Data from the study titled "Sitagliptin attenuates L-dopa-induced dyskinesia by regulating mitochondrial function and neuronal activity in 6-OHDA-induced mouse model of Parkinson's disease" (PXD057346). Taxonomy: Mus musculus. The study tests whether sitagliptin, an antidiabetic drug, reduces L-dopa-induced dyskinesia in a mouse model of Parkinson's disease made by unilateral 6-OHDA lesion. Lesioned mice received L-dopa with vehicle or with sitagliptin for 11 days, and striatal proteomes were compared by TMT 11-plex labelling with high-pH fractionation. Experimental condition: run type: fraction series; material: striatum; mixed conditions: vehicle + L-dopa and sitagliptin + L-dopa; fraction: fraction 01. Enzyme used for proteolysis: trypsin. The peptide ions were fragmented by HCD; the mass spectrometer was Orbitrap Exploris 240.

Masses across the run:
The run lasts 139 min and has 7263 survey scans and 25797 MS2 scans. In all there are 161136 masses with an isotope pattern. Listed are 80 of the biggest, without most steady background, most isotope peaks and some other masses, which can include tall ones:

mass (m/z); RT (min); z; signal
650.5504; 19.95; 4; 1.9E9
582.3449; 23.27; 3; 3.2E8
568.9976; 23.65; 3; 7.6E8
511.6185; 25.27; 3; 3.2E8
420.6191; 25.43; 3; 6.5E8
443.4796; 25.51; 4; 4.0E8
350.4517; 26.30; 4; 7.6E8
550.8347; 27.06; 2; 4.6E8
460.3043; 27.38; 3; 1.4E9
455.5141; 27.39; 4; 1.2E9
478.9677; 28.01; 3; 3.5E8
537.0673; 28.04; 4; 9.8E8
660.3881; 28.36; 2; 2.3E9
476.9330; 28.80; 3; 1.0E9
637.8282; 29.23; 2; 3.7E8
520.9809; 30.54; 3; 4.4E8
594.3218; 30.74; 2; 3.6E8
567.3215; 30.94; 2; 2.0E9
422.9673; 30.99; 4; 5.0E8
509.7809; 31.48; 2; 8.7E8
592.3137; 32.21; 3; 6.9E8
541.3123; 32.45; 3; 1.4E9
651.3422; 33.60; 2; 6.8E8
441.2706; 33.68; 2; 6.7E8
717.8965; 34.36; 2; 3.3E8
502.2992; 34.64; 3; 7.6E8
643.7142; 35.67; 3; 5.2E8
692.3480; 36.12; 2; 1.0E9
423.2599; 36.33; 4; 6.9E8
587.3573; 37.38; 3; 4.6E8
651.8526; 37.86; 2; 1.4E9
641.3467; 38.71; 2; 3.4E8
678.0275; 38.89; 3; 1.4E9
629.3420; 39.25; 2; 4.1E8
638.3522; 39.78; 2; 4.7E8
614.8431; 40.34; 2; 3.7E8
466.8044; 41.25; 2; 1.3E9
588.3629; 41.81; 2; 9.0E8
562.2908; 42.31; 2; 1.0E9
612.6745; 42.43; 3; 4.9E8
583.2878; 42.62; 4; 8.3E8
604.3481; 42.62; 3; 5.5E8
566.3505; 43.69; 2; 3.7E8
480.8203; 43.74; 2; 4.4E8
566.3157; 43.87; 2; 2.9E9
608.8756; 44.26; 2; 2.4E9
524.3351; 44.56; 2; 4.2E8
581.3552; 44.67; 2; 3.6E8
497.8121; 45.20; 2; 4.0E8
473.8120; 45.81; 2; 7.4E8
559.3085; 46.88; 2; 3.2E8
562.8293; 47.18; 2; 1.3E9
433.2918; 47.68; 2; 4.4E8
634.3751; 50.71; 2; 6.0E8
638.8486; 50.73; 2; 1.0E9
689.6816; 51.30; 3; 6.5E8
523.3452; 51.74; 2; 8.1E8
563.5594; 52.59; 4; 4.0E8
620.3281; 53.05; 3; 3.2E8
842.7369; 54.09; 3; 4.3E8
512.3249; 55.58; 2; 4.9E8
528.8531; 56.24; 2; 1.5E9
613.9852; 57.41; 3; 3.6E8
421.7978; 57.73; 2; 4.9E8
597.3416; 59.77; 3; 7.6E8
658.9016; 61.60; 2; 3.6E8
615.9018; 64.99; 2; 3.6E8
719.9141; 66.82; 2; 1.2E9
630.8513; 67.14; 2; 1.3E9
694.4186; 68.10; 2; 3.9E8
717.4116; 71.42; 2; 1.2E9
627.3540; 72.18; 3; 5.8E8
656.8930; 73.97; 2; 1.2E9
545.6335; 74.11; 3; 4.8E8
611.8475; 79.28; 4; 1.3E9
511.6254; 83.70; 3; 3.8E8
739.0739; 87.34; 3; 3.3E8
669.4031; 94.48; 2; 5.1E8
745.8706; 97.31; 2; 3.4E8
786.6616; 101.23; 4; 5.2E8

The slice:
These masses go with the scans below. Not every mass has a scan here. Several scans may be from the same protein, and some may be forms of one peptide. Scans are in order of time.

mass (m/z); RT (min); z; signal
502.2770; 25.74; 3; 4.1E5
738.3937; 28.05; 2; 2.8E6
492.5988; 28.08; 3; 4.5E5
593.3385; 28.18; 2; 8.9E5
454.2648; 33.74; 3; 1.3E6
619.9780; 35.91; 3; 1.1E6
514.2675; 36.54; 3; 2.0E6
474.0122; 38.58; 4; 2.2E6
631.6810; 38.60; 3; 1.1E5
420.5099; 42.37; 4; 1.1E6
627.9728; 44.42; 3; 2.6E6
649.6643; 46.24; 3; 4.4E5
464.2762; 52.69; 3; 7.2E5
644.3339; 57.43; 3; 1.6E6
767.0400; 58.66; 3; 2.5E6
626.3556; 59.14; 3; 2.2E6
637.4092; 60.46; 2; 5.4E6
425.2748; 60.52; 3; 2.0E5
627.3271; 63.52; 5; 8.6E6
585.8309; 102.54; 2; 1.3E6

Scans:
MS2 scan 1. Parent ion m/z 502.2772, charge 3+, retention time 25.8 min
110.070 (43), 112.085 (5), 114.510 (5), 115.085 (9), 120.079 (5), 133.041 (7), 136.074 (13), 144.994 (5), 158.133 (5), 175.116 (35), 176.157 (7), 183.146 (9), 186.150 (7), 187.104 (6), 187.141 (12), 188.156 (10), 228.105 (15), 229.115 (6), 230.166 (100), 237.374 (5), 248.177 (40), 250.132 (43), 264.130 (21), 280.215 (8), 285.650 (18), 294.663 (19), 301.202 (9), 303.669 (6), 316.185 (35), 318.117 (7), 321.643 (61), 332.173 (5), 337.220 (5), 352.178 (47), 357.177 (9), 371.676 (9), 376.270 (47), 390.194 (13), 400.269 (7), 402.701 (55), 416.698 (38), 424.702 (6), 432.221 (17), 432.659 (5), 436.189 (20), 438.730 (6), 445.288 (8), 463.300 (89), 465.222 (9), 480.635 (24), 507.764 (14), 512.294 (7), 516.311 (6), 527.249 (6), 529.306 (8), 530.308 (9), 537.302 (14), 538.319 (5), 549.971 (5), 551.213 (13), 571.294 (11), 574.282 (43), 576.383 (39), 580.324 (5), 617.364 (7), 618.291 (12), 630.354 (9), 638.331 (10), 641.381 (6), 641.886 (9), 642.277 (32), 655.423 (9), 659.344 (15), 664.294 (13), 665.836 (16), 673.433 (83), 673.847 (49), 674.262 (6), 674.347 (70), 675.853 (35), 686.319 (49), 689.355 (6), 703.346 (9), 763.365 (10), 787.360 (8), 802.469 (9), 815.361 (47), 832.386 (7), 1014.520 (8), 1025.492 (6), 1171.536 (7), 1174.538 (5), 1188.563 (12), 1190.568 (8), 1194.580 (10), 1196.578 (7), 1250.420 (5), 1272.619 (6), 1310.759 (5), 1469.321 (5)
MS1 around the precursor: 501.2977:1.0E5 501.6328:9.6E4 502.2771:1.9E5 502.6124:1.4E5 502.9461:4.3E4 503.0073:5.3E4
Labelled peaks: 376.270 y1, 463.300 y2, 576.383 y3, 673.433 y4, 337.220 y4^2, 802.469 y5, 703.346 b6, 352.178 b6^2, 832.386 b7, 416.698 b7^2, 465.222 b8^2, 445.288 y2-H2O, 655.423 y4-H2O, 686.319 b6-NH3, 815.361 b7-NH3, 1025.492 b9-NH3, 112.085 imm(R-NH3), 230.166 intact tag
Matches:
#1 M[Oxidation]IRANTEPISK[TMT6plex], 98%

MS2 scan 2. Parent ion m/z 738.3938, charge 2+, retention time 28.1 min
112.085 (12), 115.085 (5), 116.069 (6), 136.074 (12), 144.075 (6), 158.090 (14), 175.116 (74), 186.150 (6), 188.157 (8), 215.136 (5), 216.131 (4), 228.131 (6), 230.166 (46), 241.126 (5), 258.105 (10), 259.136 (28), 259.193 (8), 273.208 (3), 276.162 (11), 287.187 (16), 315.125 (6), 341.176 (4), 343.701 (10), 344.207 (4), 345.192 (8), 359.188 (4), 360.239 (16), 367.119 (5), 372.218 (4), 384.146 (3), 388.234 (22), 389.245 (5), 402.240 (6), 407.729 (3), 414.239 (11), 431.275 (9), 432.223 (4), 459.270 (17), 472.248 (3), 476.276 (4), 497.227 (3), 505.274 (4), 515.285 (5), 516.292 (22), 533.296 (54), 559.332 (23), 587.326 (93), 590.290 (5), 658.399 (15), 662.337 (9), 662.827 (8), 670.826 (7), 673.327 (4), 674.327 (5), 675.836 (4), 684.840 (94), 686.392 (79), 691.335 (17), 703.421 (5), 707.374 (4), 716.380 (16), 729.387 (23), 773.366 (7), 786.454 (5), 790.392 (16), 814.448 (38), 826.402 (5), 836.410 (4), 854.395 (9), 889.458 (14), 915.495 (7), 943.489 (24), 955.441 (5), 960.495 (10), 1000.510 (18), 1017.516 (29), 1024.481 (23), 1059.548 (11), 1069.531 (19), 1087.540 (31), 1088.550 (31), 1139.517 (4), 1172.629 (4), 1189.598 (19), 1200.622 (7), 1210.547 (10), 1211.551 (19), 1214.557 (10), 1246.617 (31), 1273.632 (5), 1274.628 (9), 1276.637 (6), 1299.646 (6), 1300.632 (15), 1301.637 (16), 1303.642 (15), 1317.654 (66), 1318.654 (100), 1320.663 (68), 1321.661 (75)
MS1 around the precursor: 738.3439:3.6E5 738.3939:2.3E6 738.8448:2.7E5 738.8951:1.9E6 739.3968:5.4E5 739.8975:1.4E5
Labelled peaks: 175.116 y1, 276.162 y2, 389.245 y3, 476.276 y4, 533.296 y5, 662.337 y6, 790.392 y7, 889.458 y8, 960.495 y9, 1017.516 y10, 1088.550 y11, 1189.598 y12, 287.187 b1, 388.234 b2, 459.270 b3, 516.292 b4, 587.326 b5, 686.392 b6, 814.448 b7, 943.489 b8, 1000.510 b9, 1087.540 b10, 1200.622 b11, 158.090 y1-NH3, 259.136 y2-NH3, 372.218 y3-NH3, 515.285 y5-H2O, 773.366 y7-NH3, 1069.531 b10-H2O, 259.193 a1, 360.239 a2, 431.275 a3, 559.332 a5, 658.399 a6, 786.454 a7, 915.495 a8, 1059.548 a10, 1172.629 a11, 729.387 precursor-H2O^2, 215.136 int IT, 228.131 int VQ, 258.105 int QE, 315.125 int QEG, 359.188 int GSIT, 112.085 imm(R-NH3), 230.166 intact tag
Matches:
#1 [TMT6plex]-GTAGAVQEGSITR, 99%

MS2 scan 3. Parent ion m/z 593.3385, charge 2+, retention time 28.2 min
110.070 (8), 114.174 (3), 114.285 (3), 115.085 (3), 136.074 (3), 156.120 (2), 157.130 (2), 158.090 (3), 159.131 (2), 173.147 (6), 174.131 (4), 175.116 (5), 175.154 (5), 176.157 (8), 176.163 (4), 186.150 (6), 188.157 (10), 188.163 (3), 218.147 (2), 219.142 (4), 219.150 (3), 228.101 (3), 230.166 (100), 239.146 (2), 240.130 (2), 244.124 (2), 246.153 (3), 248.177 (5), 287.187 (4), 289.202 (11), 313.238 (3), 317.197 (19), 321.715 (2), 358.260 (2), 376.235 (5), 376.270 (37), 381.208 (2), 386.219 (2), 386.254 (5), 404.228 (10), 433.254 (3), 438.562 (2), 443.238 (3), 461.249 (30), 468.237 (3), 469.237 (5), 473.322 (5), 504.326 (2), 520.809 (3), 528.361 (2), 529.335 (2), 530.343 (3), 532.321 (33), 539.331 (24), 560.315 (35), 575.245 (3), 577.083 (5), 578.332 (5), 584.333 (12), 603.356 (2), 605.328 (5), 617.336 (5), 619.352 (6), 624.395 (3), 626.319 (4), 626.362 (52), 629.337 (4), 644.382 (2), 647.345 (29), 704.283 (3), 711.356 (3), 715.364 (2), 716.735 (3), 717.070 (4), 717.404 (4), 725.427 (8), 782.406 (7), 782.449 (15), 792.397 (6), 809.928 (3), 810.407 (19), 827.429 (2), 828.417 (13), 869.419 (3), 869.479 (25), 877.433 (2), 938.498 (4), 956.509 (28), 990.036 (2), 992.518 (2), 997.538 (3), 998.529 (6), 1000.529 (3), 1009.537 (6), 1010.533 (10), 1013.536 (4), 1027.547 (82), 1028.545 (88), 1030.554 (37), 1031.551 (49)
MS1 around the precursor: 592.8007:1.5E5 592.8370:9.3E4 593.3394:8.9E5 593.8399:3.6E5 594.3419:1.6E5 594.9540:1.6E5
Labelled peaks: 376.270 y1, 539.331 y2, 626.362 y3, 725.427 y4, 782.449 y5, 869.479 y6, 317.197 b1, 404.228 b2, 461.249 b3, 560.315 b4, 647.345 b5, 810.407 b6, 358.260 y1-H2O, 386.219 b2-H2O, 443.238 b3-H2O, 629.337 b5-H2O, 792.397 b6-H2O, 289.202 a1, 376.235 a2, 433.254 a3, 532.321 a4, 619.352 a5, 584.333 precursor-H2O^2, 244.124 int SGV, 136.074 imm(Y), 230.166 intact tag
Matches:
#1 [TMT6plex]-SSGVSYK[TMT6plex], 99%

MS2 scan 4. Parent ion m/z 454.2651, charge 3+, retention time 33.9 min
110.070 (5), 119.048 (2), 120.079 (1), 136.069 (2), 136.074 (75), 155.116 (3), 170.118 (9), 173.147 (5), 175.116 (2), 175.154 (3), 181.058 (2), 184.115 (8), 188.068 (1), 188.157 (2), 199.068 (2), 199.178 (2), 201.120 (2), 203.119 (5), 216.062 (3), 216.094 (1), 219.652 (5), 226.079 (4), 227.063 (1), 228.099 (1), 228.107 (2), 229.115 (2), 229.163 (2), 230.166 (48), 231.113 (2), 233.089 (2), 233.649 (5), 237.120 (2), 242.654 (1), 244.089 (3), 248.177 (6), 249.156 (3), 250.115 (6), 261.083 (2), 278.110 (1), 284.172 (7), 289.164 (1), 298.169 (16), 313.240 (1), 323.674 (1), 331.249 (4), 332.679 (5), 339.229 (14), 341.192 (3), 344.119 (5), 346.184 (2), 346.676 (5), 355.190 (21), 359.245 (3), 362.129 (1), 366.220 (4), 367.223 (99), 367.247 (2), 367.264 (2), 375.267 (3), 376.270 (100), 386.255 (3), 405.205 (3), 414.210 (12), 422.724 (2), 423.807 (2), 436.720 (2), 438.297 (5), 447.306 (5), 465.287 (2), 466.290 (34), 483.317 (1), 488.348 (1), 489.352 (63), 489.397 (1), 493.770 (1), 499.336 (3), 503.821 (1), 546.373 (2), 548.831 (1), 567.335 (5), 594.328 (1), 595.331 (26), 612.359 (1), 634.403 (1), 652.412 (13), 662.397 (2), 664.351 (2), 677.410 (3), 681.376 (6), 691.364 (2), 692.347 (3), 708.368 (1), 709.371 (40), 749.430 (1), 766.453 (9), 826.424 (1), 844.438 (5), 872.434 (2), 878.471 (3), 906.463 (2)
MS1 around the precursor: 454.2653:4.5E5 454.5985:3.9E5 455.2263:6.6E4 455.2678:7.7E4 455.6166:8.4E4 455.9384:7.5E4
Labelled peaks: 376.270 y1, 489.352 y2, 652.412 y3, 766.453 y4, 367.223 b1, 184.115 b1^2, 466.290 b2, 233.649 b2^2, 595.331 b3, 298.169 b3^2, 709.371 b4, 355.190 b4^2, 872.434 b5, 436.720 b5^2, 359.245 y1-NH3, 634.403 y3-H2O, 749.430 y4-NH3, 878.471 y5-NH3, 289.164 b3-H2O^2, 691.364 b4-H2O, 692.347 b4-NH3, 346.184 b4-H2O^2, 346.676 b4-NH3^2, 339.229 a1, 438.297 a2, 567.335 a3, 681.376 a4, 844.438 a5, 201.120 int VE-CO, 216.094 int EN-CO, 226.079 int EN-H2O, 229.115 int VE, 244.089 int EN, 250.115 int NY-CO, 278.110 int NY, 110.070 imm(H), 136.074 imm(Y), 230.166 intact tag
Matches:
#1 [TMT6plex]-HVENYLK[TMT6plex], 99%

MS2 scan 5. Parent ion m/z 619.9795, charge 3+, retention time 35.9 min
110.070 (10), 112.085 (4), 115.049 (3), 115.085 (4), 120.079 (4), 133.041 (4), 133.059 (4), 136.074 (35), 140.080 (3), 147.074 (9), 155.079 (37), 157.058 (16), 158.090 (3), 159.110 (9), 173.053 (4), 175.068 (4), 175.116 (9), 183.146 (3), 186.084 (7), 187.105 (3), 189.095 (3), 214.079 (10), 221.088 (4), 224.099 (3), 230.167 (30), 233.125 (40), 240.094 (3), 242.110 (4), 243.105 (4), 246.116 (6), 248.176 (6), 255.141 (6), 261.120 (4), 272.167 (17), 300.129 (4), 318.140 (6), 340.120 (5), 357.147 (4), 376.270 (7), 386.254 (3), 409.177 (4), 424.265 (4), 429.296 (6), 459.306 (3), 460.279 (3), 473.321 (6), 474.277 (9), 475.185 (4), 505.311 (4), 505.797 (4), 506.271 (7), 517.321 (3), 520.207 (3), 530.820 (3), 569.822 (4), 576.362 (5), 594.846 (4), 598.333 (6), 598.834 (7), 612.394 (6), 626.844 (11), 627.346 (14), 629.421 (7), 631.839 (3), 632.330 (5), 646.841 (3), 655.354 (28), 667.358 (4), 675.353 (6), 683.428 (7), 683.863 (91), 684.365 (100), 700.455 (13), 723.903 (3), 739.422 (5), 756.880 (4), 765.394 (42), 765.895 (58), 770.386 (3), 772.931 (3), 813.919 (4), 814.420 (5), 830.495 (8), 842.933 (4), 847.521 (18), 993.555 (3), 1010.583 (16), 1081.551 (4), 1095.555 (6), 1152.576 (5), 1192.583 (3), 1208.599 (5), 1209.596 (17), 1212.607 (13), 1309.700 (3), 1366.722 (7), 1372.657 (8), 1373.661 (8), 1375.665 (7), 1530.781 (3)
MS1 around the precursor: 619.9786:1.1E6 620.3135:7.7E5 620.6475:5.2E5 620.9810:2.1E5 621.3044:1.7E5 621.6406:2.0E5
Labelled peaks: 175.116 y1, 272.167 y2, 629.421 y3, 700.455 y4, 847.521 y5, 424.265 y5^2, 1010.583 y6, 505.797 y6^2, 569.822 y7^2, 598.333 y8^2, 626.844 y9^2, 1309.700 y10, 655.354 y10^2, 1366.722 y11, 683.863 y11^2, 765.394 y12^2, 813.919 y13^2, 175.068 b2, 158.090 y1-NH3, 255.141 y2-NH3, 612.394 y3-NH3, 683.428 y4-NH3, 830.495 y5-NH3, 993.555 y6-NH3, 646.841 y10-NH3^2, 675.353 y11-NH3^2, 756.880 y12-NH3^2, 157.058 b2-H2O, 214.079 b3-H2O, 147.074 a2, 115.049 int GG, 155.079 int GP, 186.084 int GQ, 221.088 int YG, 224.099 int SGP-H2O, 233.125 int PY-CO, 242.110 int SGP, 243.105 int GGQ, 261.120 int PY, 318.140 int GPY, 429.296 int AK[TMT6plex], 576.362 int FAK[TMT6plex], 739.422 int YFAK[TMT6plex], 112.085 imm(R-NH3), 120.079 imm(F), 136.074 imm(Y), 230.167 intact tag, 598.834 y8^2 iso1, 627.346 y9^2 iso1, 684.365 y11^2 iso1, 765.895 y12^2 iso1, 814.420 y13^2 iso1
Matches:
#1 SSGPYGGGGQYFAK[TMT6plex]PR, 99%

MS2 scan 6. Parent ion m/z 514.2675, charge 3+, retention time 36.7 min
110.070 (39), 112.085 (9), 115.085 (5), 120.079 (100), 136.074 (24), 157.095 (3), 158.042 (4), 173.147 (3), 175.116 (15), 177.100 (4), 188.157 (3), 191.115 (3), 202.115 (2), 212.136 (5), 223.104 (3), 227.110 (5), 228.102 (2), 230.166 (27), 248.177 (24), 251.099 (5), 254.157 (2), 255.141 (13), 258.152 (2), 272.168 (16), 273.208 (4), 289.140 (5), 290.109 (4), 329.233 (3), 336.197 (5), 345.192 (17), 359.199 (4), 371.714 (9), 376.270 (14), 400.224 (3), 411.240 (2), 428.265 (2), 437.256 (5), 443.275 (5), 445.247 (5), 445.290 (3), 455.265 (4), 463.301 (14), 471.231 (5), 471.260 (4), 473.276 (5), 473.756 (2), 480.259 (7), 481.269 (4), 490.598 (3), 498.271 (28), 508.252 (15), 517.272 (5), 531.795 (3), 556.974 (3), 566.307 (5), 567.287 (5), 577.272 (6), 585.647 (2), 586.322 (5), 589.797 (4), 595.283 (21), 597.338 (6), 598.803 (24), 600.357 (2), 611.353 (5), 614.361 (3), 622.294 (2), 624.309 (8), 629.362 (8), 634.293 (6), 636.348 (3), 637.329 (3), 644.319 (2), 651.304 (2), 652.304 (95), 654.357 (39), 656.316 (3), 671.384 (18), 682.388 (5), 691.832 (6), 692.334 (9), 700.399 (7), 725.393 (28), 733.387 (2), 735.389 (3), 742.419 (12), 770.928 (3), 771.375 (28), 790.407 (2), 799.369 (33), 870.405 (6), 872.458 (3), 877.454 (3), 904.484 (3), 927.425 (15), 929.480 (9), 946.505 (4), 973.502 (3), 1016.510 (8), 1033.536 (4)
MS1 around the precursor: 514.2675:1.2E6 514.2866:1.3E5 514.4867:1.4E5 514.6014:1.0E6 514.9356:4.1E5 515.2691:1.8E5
Labelled peaks: 175.116 y1, 272.168 y2, 428.265 y3, 258.152 y4^2, 614.361 y5, 671.384 y6, 336.197 y6^2, 742.419 y7, 371.714 y7^2, 445.247 y8^2, 946.505 y9, 473.756 y9^2, 1033.536 y10, 517.272 y10^2, 598.803 y11^2, 345.192 b1, 508.252 b2, 595.283 b3, 652.304 b4, 799.369 b5, 870.405 b6, 927.425 b7, 254.157 y2-H2O, 255.141 y2-NH3, 411.240 y3-NH3, 498.271 y4-NH3, 597.338 y5-NH3, 654.357 y6-NH3, 725.393 y7-NH3, 872.458 y8-NH3, 929.480 y9-NH3, 1016.510 y10-NH3, 589.797 y11-H2O^2, 577.272 b3-H2O, 634.293 b4-H2O, 480.259 a2, 567.287 a3, 624.309 a4, 771.375 a5, 157.095 int GV, 223.104 int YS-CO, 251.099 int YS, 400.224 int GVSR, 112.085 imm(R-NH3), 120.079 imm(F), 136.074 imm(Y), 230.166 intact tag
Matches:
#1 [TMT6plex]-DYSGFAGVSRPR, 99%

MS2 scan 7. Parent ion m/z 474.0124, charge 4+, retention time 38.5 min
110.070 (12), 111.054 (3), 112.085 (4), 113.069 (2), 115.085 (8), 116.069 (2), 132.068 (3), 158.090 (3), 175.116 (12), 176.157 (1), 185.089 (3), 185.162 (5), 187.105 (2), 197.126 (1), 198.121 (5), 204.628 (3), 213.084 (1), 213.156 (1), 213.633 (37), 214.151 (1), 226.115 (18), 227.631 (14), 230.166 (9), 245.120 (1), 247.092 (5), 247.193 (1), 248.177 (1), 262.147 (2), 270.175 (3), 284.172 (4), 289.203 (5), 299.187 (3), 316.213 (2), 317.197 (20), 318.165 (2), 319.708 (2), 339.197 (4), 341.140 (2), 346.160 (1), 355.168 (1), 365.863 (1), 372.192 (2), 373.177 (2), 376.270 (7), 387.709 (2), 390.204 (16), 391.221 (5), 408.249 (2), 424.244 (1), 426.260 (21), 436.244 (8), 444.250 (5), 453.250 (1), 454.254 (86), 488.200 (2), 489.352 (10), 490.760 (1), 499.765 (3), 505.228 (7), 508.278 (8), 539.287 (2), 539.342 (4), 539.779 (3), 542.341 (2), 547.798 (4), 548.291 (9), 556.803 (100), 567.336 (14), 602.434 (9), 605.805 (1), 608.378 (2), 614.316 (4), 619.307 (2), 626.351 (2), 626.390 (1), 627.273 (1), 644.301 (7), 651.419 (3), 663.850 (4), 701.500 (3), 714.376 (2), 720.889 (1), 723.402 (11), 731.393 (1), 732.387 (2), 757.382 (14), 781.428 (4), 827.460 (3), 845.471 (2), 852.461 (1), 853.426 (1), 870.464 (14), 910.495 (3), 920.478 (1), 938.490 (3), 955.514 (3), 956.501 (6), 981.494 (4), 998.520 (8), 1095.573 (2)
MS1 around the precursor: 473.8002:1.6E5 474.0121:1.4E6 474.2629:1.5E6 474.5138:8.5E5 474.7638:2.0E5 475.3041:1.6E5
Labelled peaks: 175.116 y1, 262.147 y2, 390.204 y3, 505.228 y4, 387.709 y6^2, 444.250 y7^2, 508.278 y8^2, 556.803 y9^2, 614.316 y10^2, 663.850 y11^2, 317.197 b1, 454.254 b2, 227.631 b2^2, 567.336 b3, 284.172 b3^2, 781.428 b5, 391.221 b5^2, 158.090 y1-NH3, 245.120 y2-NH3, 372.192 y3-H2O, 373.177 y3-NH3, 488.200 y4-NH3, 644.301 y5-NH3, 757.382 y6-NH3, 870.464 y7-NH3, 998.520 y8-NH3, 499.765 y8-NH3^2, 1095.573 y9-NH3, 547.798 y9-H2O^2, 548.291 y9-NH3^2, 605.805 y10-NH3^2, 436.244 b2-H2O, 289.203 a1, 426.260 a2, 539.342 a3, 185.089 int DP-CO, 185.162 int LV-CO, 198.121 int PQ-CO, 213.084 int DP, 213.156 int LV, 226.115 int PQ, 339.197 int PQI, 341.140 int DPQ, 608.378 int PQILR, 723.402 int PQILRD, 110.070 imm(H), 112.085 imm(R-NH3), 230.166 intact tag
Matches:
#1 [TMT6plex]-SHLVDPQILRDQSR, 99%

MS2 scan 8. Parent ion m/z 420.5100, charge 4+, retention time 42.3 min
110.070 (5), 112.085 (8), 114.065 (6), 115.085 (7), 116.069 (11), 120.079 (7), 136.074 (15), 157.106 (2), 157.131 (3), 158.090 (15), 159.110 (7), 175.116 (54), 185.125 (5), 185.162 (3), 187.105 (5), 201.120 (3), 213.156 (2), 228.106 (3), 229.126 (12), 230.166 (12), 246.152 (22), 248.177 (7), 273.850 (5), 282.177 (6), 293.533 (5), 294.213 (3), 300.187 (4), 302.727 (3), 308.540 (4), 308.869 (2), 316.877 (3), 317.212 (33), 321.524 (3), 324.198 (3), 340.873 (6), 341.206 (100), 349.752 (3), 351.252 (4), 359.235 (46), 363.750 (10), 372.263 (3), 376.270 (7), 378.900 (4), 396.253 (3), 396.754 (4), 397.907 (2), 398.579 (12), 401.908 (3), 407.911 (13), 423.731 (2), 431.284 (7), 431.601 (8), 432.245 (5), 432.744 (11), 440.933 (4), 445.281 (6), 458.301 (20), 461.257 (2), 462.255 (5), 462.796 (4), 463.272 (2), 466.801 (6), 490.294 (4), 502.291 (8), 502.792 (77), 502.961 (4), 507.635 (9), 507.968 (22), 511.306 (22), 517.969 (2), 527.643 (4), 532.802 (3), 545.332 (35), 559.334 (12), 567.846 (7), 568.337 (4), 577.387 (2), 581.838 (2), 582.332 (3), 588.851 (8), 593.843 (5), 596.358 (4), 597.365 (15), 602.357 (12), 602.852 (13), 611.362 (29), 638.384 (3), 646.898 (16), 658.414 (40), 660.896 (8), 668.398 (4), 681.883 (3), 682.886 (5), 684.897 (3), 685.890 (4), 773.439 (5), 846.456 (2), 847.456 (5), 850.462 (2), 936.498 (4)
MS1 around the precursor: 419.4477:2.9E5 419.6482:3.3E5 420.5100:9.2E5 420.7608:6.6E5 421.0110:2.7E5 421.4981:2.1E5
Labelled peaks: 175.116 y1, 246.152 y2, 359.235 y3, 458.301 y4, 545.332 y5, 658.414 y6, 773.439 y7, 936.498 y8, 294.213 b1^2, 372.263 b2^2, 511.306 b4^2, 341.206 b4^3, 567.846 b5^2, 378.900 b5^3, 611.362 b6^2, 407.911 b6^3, 660.896 b7^2, 440.933 b7^3, 157.106 y1-H2O, 158.090 y1-NH3, 229.126 y2-NH3, 363.750 b2-NH3^2, 445.281 b3-NH3^2, 502.792 b4-NH3^2, 559.334 b5-NH3^2, 602.357 b6-H2O^2, 602.852 b6-NH3^2, 157.131 int LA-CO, 159.110 int SV-CO, 185.125 int LA, 185.162 int VL-CO, 187.105 int SV, 201.120 int LS, 213.156 int VL, 282.177 int LSV-H2O, 300.187 int LSV, 112.085 imm(R-NH3), 136.074 imm(Y), 230.166 intact tag
Matches:
#1 [TMT6plex]-K[TMT6plex]RYDLSVLAR, 99%

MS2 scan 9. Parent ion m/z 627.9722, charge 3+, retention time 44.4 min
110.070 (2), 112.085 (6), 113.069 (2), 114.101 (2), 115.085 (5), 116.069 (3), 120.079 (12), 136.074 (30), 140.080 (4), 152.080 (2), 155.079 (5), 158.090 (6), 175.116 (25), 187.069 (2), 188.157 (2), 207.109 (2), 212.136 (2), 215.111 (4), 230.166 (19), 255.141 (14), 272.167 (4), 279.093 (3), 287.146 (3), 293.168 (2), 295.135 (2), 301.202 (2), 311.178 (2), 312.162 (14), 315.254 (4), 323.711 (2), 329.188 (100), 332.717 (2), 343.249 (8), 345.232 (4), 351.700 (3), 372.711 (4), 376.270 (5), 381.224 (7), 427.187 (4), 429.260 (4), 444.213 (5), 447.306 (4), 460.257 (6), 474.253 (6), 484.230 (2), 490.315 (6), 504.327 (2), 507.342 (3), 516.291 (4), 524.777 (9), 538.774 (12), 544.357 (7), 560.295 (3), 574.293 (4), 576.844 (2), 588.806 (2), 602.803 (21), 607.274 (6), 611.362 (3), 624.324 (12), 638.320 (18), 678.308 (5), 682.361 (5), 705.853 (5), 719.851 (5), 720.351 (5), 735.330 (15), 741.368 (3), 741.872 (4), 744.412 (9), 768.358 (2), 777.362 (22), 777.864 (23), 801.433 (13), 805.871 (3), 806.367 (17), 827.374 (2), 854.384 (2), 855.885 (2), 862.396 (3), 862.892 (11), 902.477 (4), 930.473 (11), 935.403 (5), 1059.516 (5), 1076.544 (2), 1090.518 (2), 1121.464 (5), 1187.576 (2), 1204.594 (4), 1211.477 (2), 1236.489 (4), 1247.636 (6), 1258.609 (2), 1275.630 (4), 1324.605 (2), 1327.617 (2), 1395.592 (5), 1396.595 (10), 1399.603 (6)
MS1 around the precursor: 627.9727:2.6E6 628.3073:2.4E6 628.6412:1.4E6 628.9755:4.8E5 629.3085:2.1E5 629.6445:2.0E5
Labelled peaks: 175.116 y1, 272.167 y2, 329.188 y3, 444.213 y4, 607.274 y5, 678.308 y6, 735.330 y7, 806.367 y8, 935.403 y9, 1121.464 y11, 1236.489 y12, 343.249 b1, 490.315 b2, 323.711 b3^2, 381.224 b4^2, 474.253 b6^2, 1076.544 b7, 538.774 b7^2, 574.293 b8^2, 1204.594 b9, 602.803 b9^2, 1275.630 b10, 638.320 b10^2, 719.851 b11^2, 777.362 b12^2, 805.871 b13^2, 158.090 y1-NH3, 255.141 y2-NH3, 311.178 y3-H2O, 312.162 y3-NH3, 427.187 y4-NH3, 295.135 y5-H2O^2, 744.412 b4-NH3, 372.711 b4-NH3^2, 801.433 b5-NH3, 930.473 b6-NH3, 1059.516 b7-NH3, 1187.576 b9-NH3, 1258.609 b10-NH3, 768.358 b12-H2O^2, 315.254 a1, 1247.636 a10, 155.079 int GP, 187.069 int GE, 279.093 int YD, 112.085 imm(R-NH3), 120.079 imm(F), 136.074 imm(Y), 230.166 intact tag, 720.351 b11^2 iso1, 777.864 b12^2 iso1
Matches:
#1 [TMT6plex]-IFRDGEEAGAYDGPR, 99%

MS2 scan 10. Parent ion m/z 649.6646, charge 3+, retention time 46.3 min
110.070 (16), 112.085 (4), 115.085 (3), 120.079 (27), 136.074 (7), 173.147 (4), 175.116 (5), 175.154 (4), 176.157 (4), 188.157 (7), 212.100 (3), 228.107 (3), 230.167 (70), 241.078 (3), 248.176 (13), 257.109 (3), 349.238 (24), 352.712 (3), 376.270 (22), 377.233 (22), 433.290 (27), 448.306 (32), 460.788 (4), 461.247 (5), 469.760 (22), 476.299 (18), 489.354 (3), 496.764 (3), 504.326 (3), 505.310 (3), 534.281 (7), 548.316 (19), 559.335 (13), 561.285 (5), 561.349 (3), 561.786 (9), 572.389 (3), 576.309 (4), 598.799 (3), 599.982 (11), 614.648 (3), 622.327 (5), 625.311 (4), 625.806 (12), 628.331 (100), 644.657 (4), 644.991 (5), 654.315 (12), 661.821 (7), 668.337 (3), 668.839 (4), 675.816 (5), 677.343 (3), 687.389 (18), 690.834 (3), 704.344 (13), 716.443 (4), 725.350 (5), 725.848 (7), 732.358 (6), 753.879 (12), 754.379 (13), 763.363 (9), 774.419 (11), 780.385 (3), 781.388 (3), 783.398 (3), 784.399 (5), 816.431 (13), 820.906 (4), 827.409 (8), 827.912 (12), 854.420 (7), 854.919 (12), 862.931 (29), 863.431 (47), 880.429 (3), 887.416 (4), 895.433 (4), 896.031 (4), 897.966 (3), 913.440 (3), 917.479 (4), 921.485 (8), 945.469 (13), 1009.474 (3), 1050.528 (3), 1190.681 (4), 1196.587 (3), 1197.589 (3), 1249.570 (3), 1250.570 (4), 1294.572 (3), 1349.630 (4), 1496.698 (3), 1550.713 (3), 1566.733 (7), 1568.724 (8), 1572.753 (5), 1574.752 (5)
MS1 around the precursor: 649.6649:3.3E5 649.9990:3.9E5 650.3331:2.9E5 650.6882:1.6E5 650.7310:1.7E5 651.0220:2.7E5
Labelled peaks: 376.270 y1, 433.290 y2, 548.316 y3, 352.712 y4^2, 469.760 y6^2, 534.281 y7^2, 1196.587 y8, 598.799 y8^2, 377.233 b1, 476.299 b2, 880.429 b5, 1009.474 b6, 687.389 y4-NH3, 774.419 y5-NH3, 921.485 y6-NH3, 461.247 y6-NH3^2, 1050.528 y7-NH3, 654.315 y9-NH3^2, 559.335 b3-CH4SO, 816.431 b5-CH4SO, 945.469 b6-CH4SO, 349.238 a1, 448.306 a2, 628.331 precursor-CH4SO^3, 112.085 imm(R-NH3), 120.079 imm(F), 230.167 intact tag, 1197.589 y8 iso1
Matches:
#1 [TMT6plex]-FVM[Oxidation]QEEFSRDGK[TMT6plex], 99%

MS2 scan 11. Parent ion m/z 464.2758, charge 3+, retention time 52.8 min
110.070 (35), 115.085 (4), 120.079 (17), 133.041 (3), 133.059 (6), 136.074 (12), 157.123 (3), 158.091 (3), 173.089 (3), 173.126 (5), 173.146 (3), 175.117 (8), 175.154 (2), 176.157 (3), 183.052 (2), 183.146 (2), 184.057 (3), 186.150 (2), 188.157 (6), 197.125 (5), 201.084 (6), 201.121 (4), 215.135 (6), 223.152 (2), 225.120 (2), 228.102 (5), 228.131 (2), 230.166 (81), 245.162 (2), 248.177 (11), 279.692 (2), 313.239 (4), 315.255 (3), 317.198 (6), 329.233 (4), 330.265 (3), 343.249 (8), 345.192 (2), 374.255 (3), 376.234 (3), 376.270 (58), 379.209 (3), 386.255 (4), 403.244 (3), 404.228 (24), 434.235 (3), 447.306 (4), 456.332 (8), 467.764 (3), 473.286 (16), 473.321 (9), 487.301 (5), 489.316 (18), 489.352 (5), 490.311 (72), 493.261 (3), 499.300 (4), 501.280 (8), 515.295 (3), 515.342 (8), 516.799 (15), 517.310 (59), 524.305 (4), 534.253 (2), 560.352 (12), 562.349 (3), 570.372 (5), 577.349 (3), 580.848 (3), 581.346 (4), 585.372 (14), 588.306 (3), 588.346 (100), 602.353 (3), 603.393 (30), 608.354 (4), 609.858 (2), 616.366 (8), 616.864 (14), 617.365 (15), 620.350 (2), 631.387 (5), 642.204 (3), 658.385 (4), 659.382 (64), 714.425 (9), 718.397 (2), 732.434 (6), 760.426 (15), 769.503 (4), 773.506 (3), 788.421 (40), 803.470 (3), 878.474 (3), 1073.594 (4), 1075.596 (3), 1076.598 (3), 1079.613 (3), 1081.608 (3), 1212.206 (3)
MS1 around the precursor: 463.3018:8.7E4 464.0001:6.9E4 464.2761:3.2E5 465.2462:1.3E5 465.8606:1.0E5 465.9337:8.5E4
Labelled peaks: 376.270 y1, 490.311 y2, 603.393 y3, 732.434 y4, 803.470 y5, 317.198 b1, 404.228 b2, 517.310 b3, 588.346 b4, 659.382 b5, 788.421 b6, 473.286 y2-NH3, 714.425 y4-H2O, 499.300 b3-H2O, 376.234 a2, 489.316 a3, 560.352 a4, 631.387 a5, 760.426 a6, 173.089 int AE-CO, 173.126 int SL-CO, 201.084 int AE, 201.121 int SL, 228.131 int LN, 230.166 intact tag
Matches:
#1 [TMT6plex]-SSLAAELNK[TMT6plex], 99%

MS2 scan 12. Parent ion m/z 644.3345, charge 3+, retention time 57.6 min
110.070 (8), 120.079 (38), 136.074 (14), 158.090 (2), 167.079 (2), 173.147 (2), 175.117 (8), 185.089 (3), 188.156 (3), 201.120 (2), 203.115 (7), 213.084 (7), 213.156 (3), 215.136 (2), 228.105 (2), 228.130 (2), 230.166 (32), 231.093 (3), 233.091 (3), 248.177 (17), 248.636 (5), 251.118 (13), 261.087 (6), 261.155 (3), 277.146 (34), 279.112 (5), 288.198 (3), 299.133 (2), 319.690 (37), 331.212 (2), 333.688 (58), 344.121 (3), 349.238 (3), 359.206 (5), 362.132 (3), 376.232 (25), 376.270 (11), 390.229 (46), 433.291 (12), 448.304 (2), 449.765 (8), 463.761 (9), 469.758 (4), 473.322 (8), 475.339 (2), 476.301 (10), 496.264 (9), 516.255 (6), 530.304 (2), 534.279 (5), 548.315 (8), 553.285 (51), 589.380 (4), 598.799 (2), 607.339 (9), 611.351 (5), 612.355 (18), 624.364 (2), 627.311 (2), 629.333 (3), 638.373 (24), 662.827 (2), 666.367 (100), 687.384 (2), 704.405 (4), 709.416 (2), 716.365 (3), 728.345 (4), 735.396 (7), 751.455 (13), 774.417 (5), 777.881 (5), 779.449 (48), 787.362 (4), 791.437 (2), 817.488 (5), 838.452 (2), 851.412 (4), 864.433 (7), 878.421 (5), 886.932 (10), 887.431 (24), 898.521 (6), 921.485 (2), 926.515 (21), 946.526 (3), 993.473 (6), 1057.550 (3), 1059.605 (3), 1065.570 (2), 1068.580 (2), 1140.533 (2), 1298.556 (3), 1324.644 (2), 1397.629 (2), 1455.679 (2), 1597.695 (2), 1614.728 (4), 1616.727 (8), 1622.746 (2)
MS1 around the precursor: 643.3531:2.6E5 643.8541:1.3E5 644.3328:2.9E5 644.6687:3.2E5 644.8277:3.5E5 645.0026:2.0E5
Against scan 10, this peptide measures about 15.99 Da lighter. The peaks in common include that scan's b2, y1, y2, y3, y6^2, y7^2 and y8^2. Moved by the same mass: scan 10's b5 to 864.433, b6 to 993.473.
Labelled peaks: 376.270 y1, 433.291 y2, 548.315 y3, 704.405 y4, 791.437 y5, 469.758 y6^2, 534.279 y7^2, 598.799 y8^2, 1324.644 y9, 662.827 y9^2, 1455.679 y10, 728.345 y10^2, 777.881 y11^2, 476.301 b2, 607.339 b3, 735.396 b4, 864.433 b5, 993.473 b6, 1140.533 b7, 530.304 y3-H2O, 687.384 y4-NH3, 774.417 y5-NH3, 921.485 y6-NH3, 349.238 a1, 448.304 a2, 120.079 imm(F), 230.166 intact tag
Matches:
#1 [TMT6plex]-FVMQEEFSRDGK[TMT6plex], 99%

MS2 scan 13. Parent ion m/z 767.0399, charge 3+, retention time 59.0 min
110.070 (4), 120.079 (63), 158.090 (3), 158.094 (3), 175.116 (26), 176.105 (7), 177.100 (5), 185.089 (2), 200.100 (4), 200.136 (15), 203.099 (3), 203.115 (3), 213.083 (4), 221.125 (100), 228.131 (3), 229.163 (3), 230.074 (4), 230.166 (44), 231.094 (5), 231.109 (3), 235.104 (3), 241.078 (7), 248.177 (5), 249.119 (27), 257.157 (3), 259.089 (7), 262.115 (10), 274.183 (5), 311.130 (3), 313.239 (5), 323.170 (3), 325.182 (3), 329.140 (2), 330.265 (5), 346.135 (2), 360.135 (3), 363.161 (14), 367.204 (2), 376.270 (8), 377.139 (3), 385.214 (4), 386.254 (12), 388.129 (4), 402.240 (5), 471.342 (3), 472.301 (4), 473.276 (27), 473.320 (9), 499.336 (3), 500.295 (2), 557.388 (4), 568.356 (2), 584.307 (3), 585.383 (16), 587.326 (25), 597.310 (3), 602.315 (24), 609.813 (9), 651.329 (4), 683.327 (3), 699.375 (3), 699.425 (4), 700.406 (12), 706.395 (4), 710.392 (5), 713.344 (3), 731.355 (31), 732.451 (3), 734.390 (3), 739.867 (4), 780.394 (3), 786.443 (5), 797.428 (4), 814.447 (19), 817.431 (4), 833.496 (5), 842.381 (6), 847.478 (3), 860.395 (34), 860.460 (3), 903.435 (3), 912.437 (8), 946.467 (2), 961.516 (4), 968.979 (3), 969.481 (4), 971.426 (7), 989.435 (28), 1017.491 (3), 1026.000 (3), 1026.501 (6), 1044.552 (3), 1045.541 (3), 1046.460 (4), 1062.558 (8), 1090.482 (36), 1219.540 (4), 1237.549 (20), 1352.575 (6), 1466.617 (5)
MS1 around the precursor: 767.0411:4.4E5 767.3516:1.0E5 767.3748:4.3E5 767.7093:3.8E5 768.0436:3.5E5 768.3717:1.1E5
Labelled peaks: 175.116 y1, 274.183 y2, 402.240 y3, 473.276 y4, 602.315 y5, 731.355 y6, 860.395 y7, 989.435 y8, 1090.482 y9, 1237.549 y10, 1352.575 y11, 1466.617 y12, 912.437 y13^2, 968.979 y14^2, 1026.000 y15^2, 249.119 b2, 363.161 b3, 833.496 b5, 1062.558 b7, 158.090 y1-NH3, 257.157 y2-NH3, 385.214 y3-NH3, 584.307 y5-H2O, 713.344 y6-H2O, 842.381 y7-H2O, 971.426 y8-H2O, 1219.540 y10-H2O, 903.435 y13-H2O^2, 1017.491 y15-NH3^2, 231.109 b2-H2O, 346.135 b3-NH3, 1044.552 b7-H2O, 1045.541 b7-NH3, 221.125 a2, 200.100 int AQ, 200.136 int NI-CO, 203.099 int TE-CO, 213.083 int TE-H2O, 228.131 int NI, 230.074 int ND, 231.094 int TE, 241.078 int EE-H2O, 259.089 int EE, 262.115 int FN, 311.130 int EAQ-H2O, 329.140 int EAQ, 360.135 int TEE, 377.139 int NDF, 388.129 int EEE, 471.342 int IK[TMT6plex], 472.301 int K[TMT6plex]N, 585.383 int NIK[TMT6plex], 587.326 int K[TMT6plex]ND, 699.425 int NIK[TMT6plex]N, 700.406 int IK[TMT6plex]ND, 732.451 int FNIK[TMT6plex], 734.390 int K[TMT6plex]NDF, 120.079 imm(F), 230.166 intact tag, 969.481 y14^2 iso1, 1026.501 y15^2 iso1
Matches:
#1 TFNIK[TMT6plex]NDFTEEEEAQVR, 99%

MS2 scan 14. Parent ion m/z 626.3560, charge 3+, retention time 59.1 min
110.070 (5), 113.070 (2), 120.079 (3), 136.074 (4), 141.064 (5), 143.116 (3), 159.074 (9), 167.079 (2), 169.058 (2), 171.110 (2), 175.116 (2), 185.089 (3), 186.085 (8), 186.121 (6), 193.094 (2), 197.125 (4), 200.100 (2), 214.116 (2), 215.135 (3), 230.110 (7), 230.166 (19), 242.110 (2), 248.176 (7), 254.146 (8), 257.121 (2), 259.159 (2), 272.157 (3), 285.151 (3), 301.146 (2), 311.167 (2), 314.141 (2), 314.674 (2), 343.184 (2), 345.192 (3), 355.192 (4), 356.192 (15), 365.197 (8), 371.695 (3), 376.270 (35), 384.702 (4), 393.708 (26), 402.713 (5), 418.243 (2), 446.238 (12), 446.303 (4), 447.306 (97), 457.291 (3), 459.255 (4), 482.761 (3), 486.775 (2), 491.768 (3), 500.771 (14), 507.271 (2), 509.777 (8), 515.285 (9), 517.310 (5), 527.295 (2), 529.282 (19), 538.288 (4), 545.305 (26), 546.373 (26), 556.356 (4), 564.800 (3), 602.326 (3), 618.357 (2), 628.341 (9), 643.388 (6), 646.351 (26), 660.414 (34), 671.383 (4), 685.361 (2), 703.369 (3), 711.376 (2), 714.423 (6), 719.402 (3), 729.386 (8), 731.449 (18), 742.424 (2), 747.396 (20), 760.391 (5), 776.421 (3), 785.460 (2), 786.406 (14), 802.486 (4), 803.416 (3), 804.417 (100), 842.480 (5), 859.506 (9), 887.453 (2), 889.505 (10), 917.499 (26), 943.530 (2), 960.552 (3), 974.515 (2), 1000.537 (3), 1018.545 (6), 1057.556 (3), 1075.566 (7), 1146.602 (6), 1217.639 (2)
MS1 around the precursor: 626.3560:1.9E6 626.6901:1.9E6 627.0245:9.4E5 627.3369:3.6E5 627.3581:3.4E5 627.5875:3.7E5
Labelled peaks: 376.270 y1, 447.306 y2, 546.373 y3, 660.414 y4, 731.449 y5, 802.486 y6, 859.506 y7, 960.552 y8, 345.192 b1, 446.238 b2, 545.305 b3, 646.351 b4, 747.396 b5, 804.417 b6, 917.499 b7, 1018.545 b8, 1075.566 b9, 1146.602 b10, 1217.639 b11, 643.388 y4-NH3, 714.423 y5-NH3, 785.460 y6-NH3, 842.480 y7-NH3, 943.530 y8-NH3, 527.295 b3-H2O, 628.341 b4-H2O, 729.386 b5-H2O, 786.406 b6-H2O, 1000.537 b8-H2O, 1057.556 b9-H2O, 418.243 a2, 517.310 a3, 618.357 a4, 719.402 a5, 776.421 a6, 889.505 a7, 141.064 int TG-H2O, 143.116 int GL-CO, 159.074 int TG, 171.110 int GL, 186.085 int AN, 186.121 int NV-CO, 197.125 int LT-H2O, 200.100 int GAA, 214.116 int NV, 215.135 int LT, 230.110 int TGA, 254.146 int TGL-H2O, 257.121 int AAN, 272.157 int TGL, 285.151 int ANV, 301.146 int TGAA, 314.141 int GAAN, 230.166 intact tag
Matches:
#1 [TMT6plex]-DTVTTGLTGAANVAK[TMT6plex], 99%

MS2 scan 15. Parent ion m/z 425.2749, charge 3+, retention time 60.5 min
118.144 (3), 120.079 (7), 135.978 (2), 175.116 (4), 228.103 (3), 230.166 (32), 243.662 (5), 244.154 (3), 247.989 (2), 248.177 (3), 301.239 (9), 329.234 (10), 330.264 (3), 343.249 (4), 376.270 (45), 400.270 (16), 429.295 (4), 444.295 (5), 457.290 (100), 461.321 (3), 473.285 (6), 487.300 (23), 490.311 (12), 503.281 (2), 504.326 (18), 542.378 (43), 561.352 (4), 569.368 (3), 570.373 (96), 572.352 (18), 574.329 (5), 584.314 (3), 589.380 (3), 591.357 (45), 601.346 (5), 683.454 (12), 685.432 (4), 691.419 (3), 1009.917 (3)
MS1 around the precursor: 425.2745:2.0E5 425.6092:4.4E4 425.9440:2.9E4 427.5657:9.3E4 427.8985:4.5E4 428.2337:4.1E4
Labelled peaks: 376.270 y1, 504.326 y2, 591.357 y3, 329.234 b1, 400.270 b2, 457.290 b3, 570.373 b4, 683.454 b5, 487.300 y2-NH3, 244.154 y2-NH3^2, 574.329 y3-NH3, 301.239 a1, 429.295 a3, 542.378 a4, 230.166 intact tag
Matches:
#1 [TMT6plex]-VAGLLSQK[TMT6plex], 98%

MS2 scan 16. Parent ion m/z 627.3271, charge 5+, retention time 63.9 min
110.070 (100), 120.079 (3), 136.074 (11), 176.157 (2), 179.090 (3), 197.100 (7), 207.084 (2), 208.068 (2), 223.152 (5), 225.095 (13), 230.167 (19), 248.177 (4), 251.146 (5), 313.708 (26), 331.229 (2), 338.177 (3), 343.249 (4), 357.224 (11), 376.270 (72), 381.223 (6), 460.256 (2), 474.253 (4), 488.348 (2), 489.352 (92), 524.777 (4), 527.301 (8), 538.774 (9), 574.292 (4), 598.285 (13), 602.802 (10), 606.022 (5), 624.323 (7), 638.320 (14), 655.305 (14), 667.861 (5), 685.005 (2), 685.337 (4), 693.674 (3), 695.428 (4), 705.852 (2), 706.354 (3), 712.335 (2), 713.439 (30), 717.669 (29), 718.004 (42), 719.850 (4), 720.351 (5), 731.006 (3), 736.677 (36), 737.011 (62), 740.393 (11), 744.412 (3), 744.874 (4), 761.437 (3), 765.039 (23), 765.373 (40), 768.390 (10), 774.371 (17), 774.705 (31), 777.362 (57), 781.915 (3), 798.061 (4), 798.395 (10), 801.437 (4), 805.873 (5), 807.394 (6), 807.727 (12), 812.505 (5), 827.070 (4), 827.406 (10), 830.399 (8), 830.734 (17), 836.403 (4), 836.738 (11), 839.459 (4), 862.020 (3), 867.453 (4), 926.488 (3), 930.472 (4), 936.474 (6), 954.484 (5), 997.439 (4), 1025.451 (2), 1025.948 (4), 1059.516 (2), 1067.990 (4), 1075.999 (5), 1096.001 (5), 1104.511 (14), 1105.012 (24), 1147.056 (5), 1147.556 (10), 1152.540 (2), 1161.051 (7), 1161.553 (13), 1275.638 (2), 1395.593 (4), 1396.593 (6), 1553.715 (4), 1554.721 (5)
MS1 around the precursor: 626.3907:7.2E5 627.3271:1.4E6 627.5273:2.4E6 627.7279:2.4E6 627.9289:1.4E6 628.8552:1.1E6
Compared with scan 9, the neutral mass is about 1250.70 Da heavier. Shared peaks include that scan's b7^2, b8^2, b9^2, b10, b10^2, b11^2, b12^2 and b13^2.
Labelled peaks: 376.270 y1, 489.352 y2, 313.708 y3^2, 713.439 y4, 357.224 y4^2, 812.505 y5, 527.301 y13^3, 343.249 b1, 761.437 b4, 381.223 b4^2, 474.253 b6^2, 538.774 b7^2, 574.292 b8^2, 602.802 b9^2, 1275.638 b10, 638.320 b10^2, 719.850 b11^2, 1553.715 b12, 777.362 b12^2, 805.873 b13^2, 1075.999 b18^2, 717.669 b18^3, 1104.511 b19^2, 736.677 b19^3, 1161.051 b20^2, 774.371 b20^3, 807.394 b21^3, 836.403 b22^3, 695.428 y4-H2O, 744.412 b4-NH3, 801.437 b5-NH3, 930.472 b6-NH3, 1059.516 b7-NH3, 1096.001 b19-NH3^2, 1152.540 b20-NH3^2, 197.100 int SH-CO, 207.084 int SH-H2O, 223.152 int HL-CO, 225.095 int SH, 251.146 int HL, 338.177 int SHL, 598.285 int PRTADG, 110.070 imm(H), 120.079 imm(F), 136.074 imm(Y), 230.167 intact tag, 718.004 b18^3 iso1, 720.351 b11^2 iso1, 737.011 b19^3 iso1, 774.705 b20^3 iso1, 807.727 b21^3 iso1, 836.738 b22^3 iso1, 1105.012 b19^2 iso1, 1161.553 b20^2 iso1, 1554.721 b12 iso1
Matches:
#1 [TMT6plex]-IFRDGEEAGAYDGPRTADGIVSHLK[TMT6plex], 99%

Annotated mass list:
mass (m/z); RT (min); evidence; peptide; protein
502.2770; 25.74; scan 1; M[Oxidation]IRANTEPISK[TMT6plex]; Peak1
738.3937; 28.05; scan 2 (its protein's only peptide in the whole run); [TMT6plex]-GTAGAVQEGSITR; Ncor1 (rests on one peptide)
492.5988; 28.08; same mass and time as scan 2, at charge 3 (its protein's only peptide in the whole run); [TMT6plex]-GTAGAVQEGSITR; Ncor1 (rests on one peptide)
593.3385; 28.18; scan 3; [TMT6plex]-SSGVSYK[TMT6plex]; Igf2r
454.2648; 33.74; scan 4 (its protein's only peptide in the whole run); [TMT6plex]-HVENYLK[TMT6plex]; Dhcr24 (rests on one peptide)
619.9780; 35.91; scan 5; SSGPYGGGGQYFAK[TMT6plex]PR; Hnrnpa1
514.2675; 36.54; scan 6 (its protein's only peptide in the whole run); [TMT6plex]-DYSGFAGVSRPR; Bclaf1 (rests on one peptide)
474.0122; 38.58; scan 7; [TMT6plex]-SHLVDPQILRDQSR; Peak1
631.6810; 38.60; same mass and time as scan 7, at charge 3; [TMT6plex]-SHLVDPQILRDQSR; Peak1
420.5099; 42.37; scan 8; [TMT6plex]-K[TMT6plex]RYDLSVLAR; Igf2r
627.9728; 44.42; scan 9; [TMT6plex]-IFRDGEEAGAYDGPR; Pdia3
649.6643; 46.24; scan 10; [TMT6plex]-FVM[Oxidation]QEEFSRDGK[TMT6plex]; Pdia3
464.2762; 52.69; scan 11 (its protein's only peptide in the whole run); [TMT6plex]-SSLAAELNK[TMT6plex]; Cdk13 (rests on one peptide)
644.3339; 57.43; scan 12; [TMT6plex]-FVMQEEFSRDGK[TMT6plex]; Pdia3
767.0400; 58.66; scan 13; TFNIK[TMT6plex]NDFTEEEEAQVR; Skp1
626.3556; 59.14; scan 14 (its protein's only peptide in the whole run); [TMT6plex]-DTVTTGLTGAANVAK[TMT6plex]; Plin4 (rests on one peptide)
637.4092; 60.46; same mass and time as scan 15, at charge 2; [TMT6plex]-VAGLLSQK[TMT6plex]; Igf2r
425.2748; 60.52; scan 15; [TMT6plex]-VAGLLSQK[TMT6plex]; Igf2r
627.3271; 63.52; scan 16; [TMT6plex]-IFRDGEEAGAYDGPRTADGIVSHLK[TMT6plex]; Pdia3
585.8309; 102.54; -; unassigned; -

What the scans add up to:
- Scans 1 and 7: 2 peptides of Inactive tyrosine-protein kinase PEAK1 (Peak1, Q69Z38). These scans cover residues 1149-1159 and 1552-1565 of its 1735 residues.
- Scans 3, 8 and 15: 3 peptides of Cation-independent mannose-6-phosphate receptor (Igf2r, Q07113). These scans cover residues 477-486, 1287-1294 and 2336-2342 of its 2483 residues.
- Scans 9, 10, 12 and 16: 3 peptides of Protein disulfide-isomerase A3 (Pdia3, P27773). These scans cover residues 105-129 and 336-347 of its 505 residues.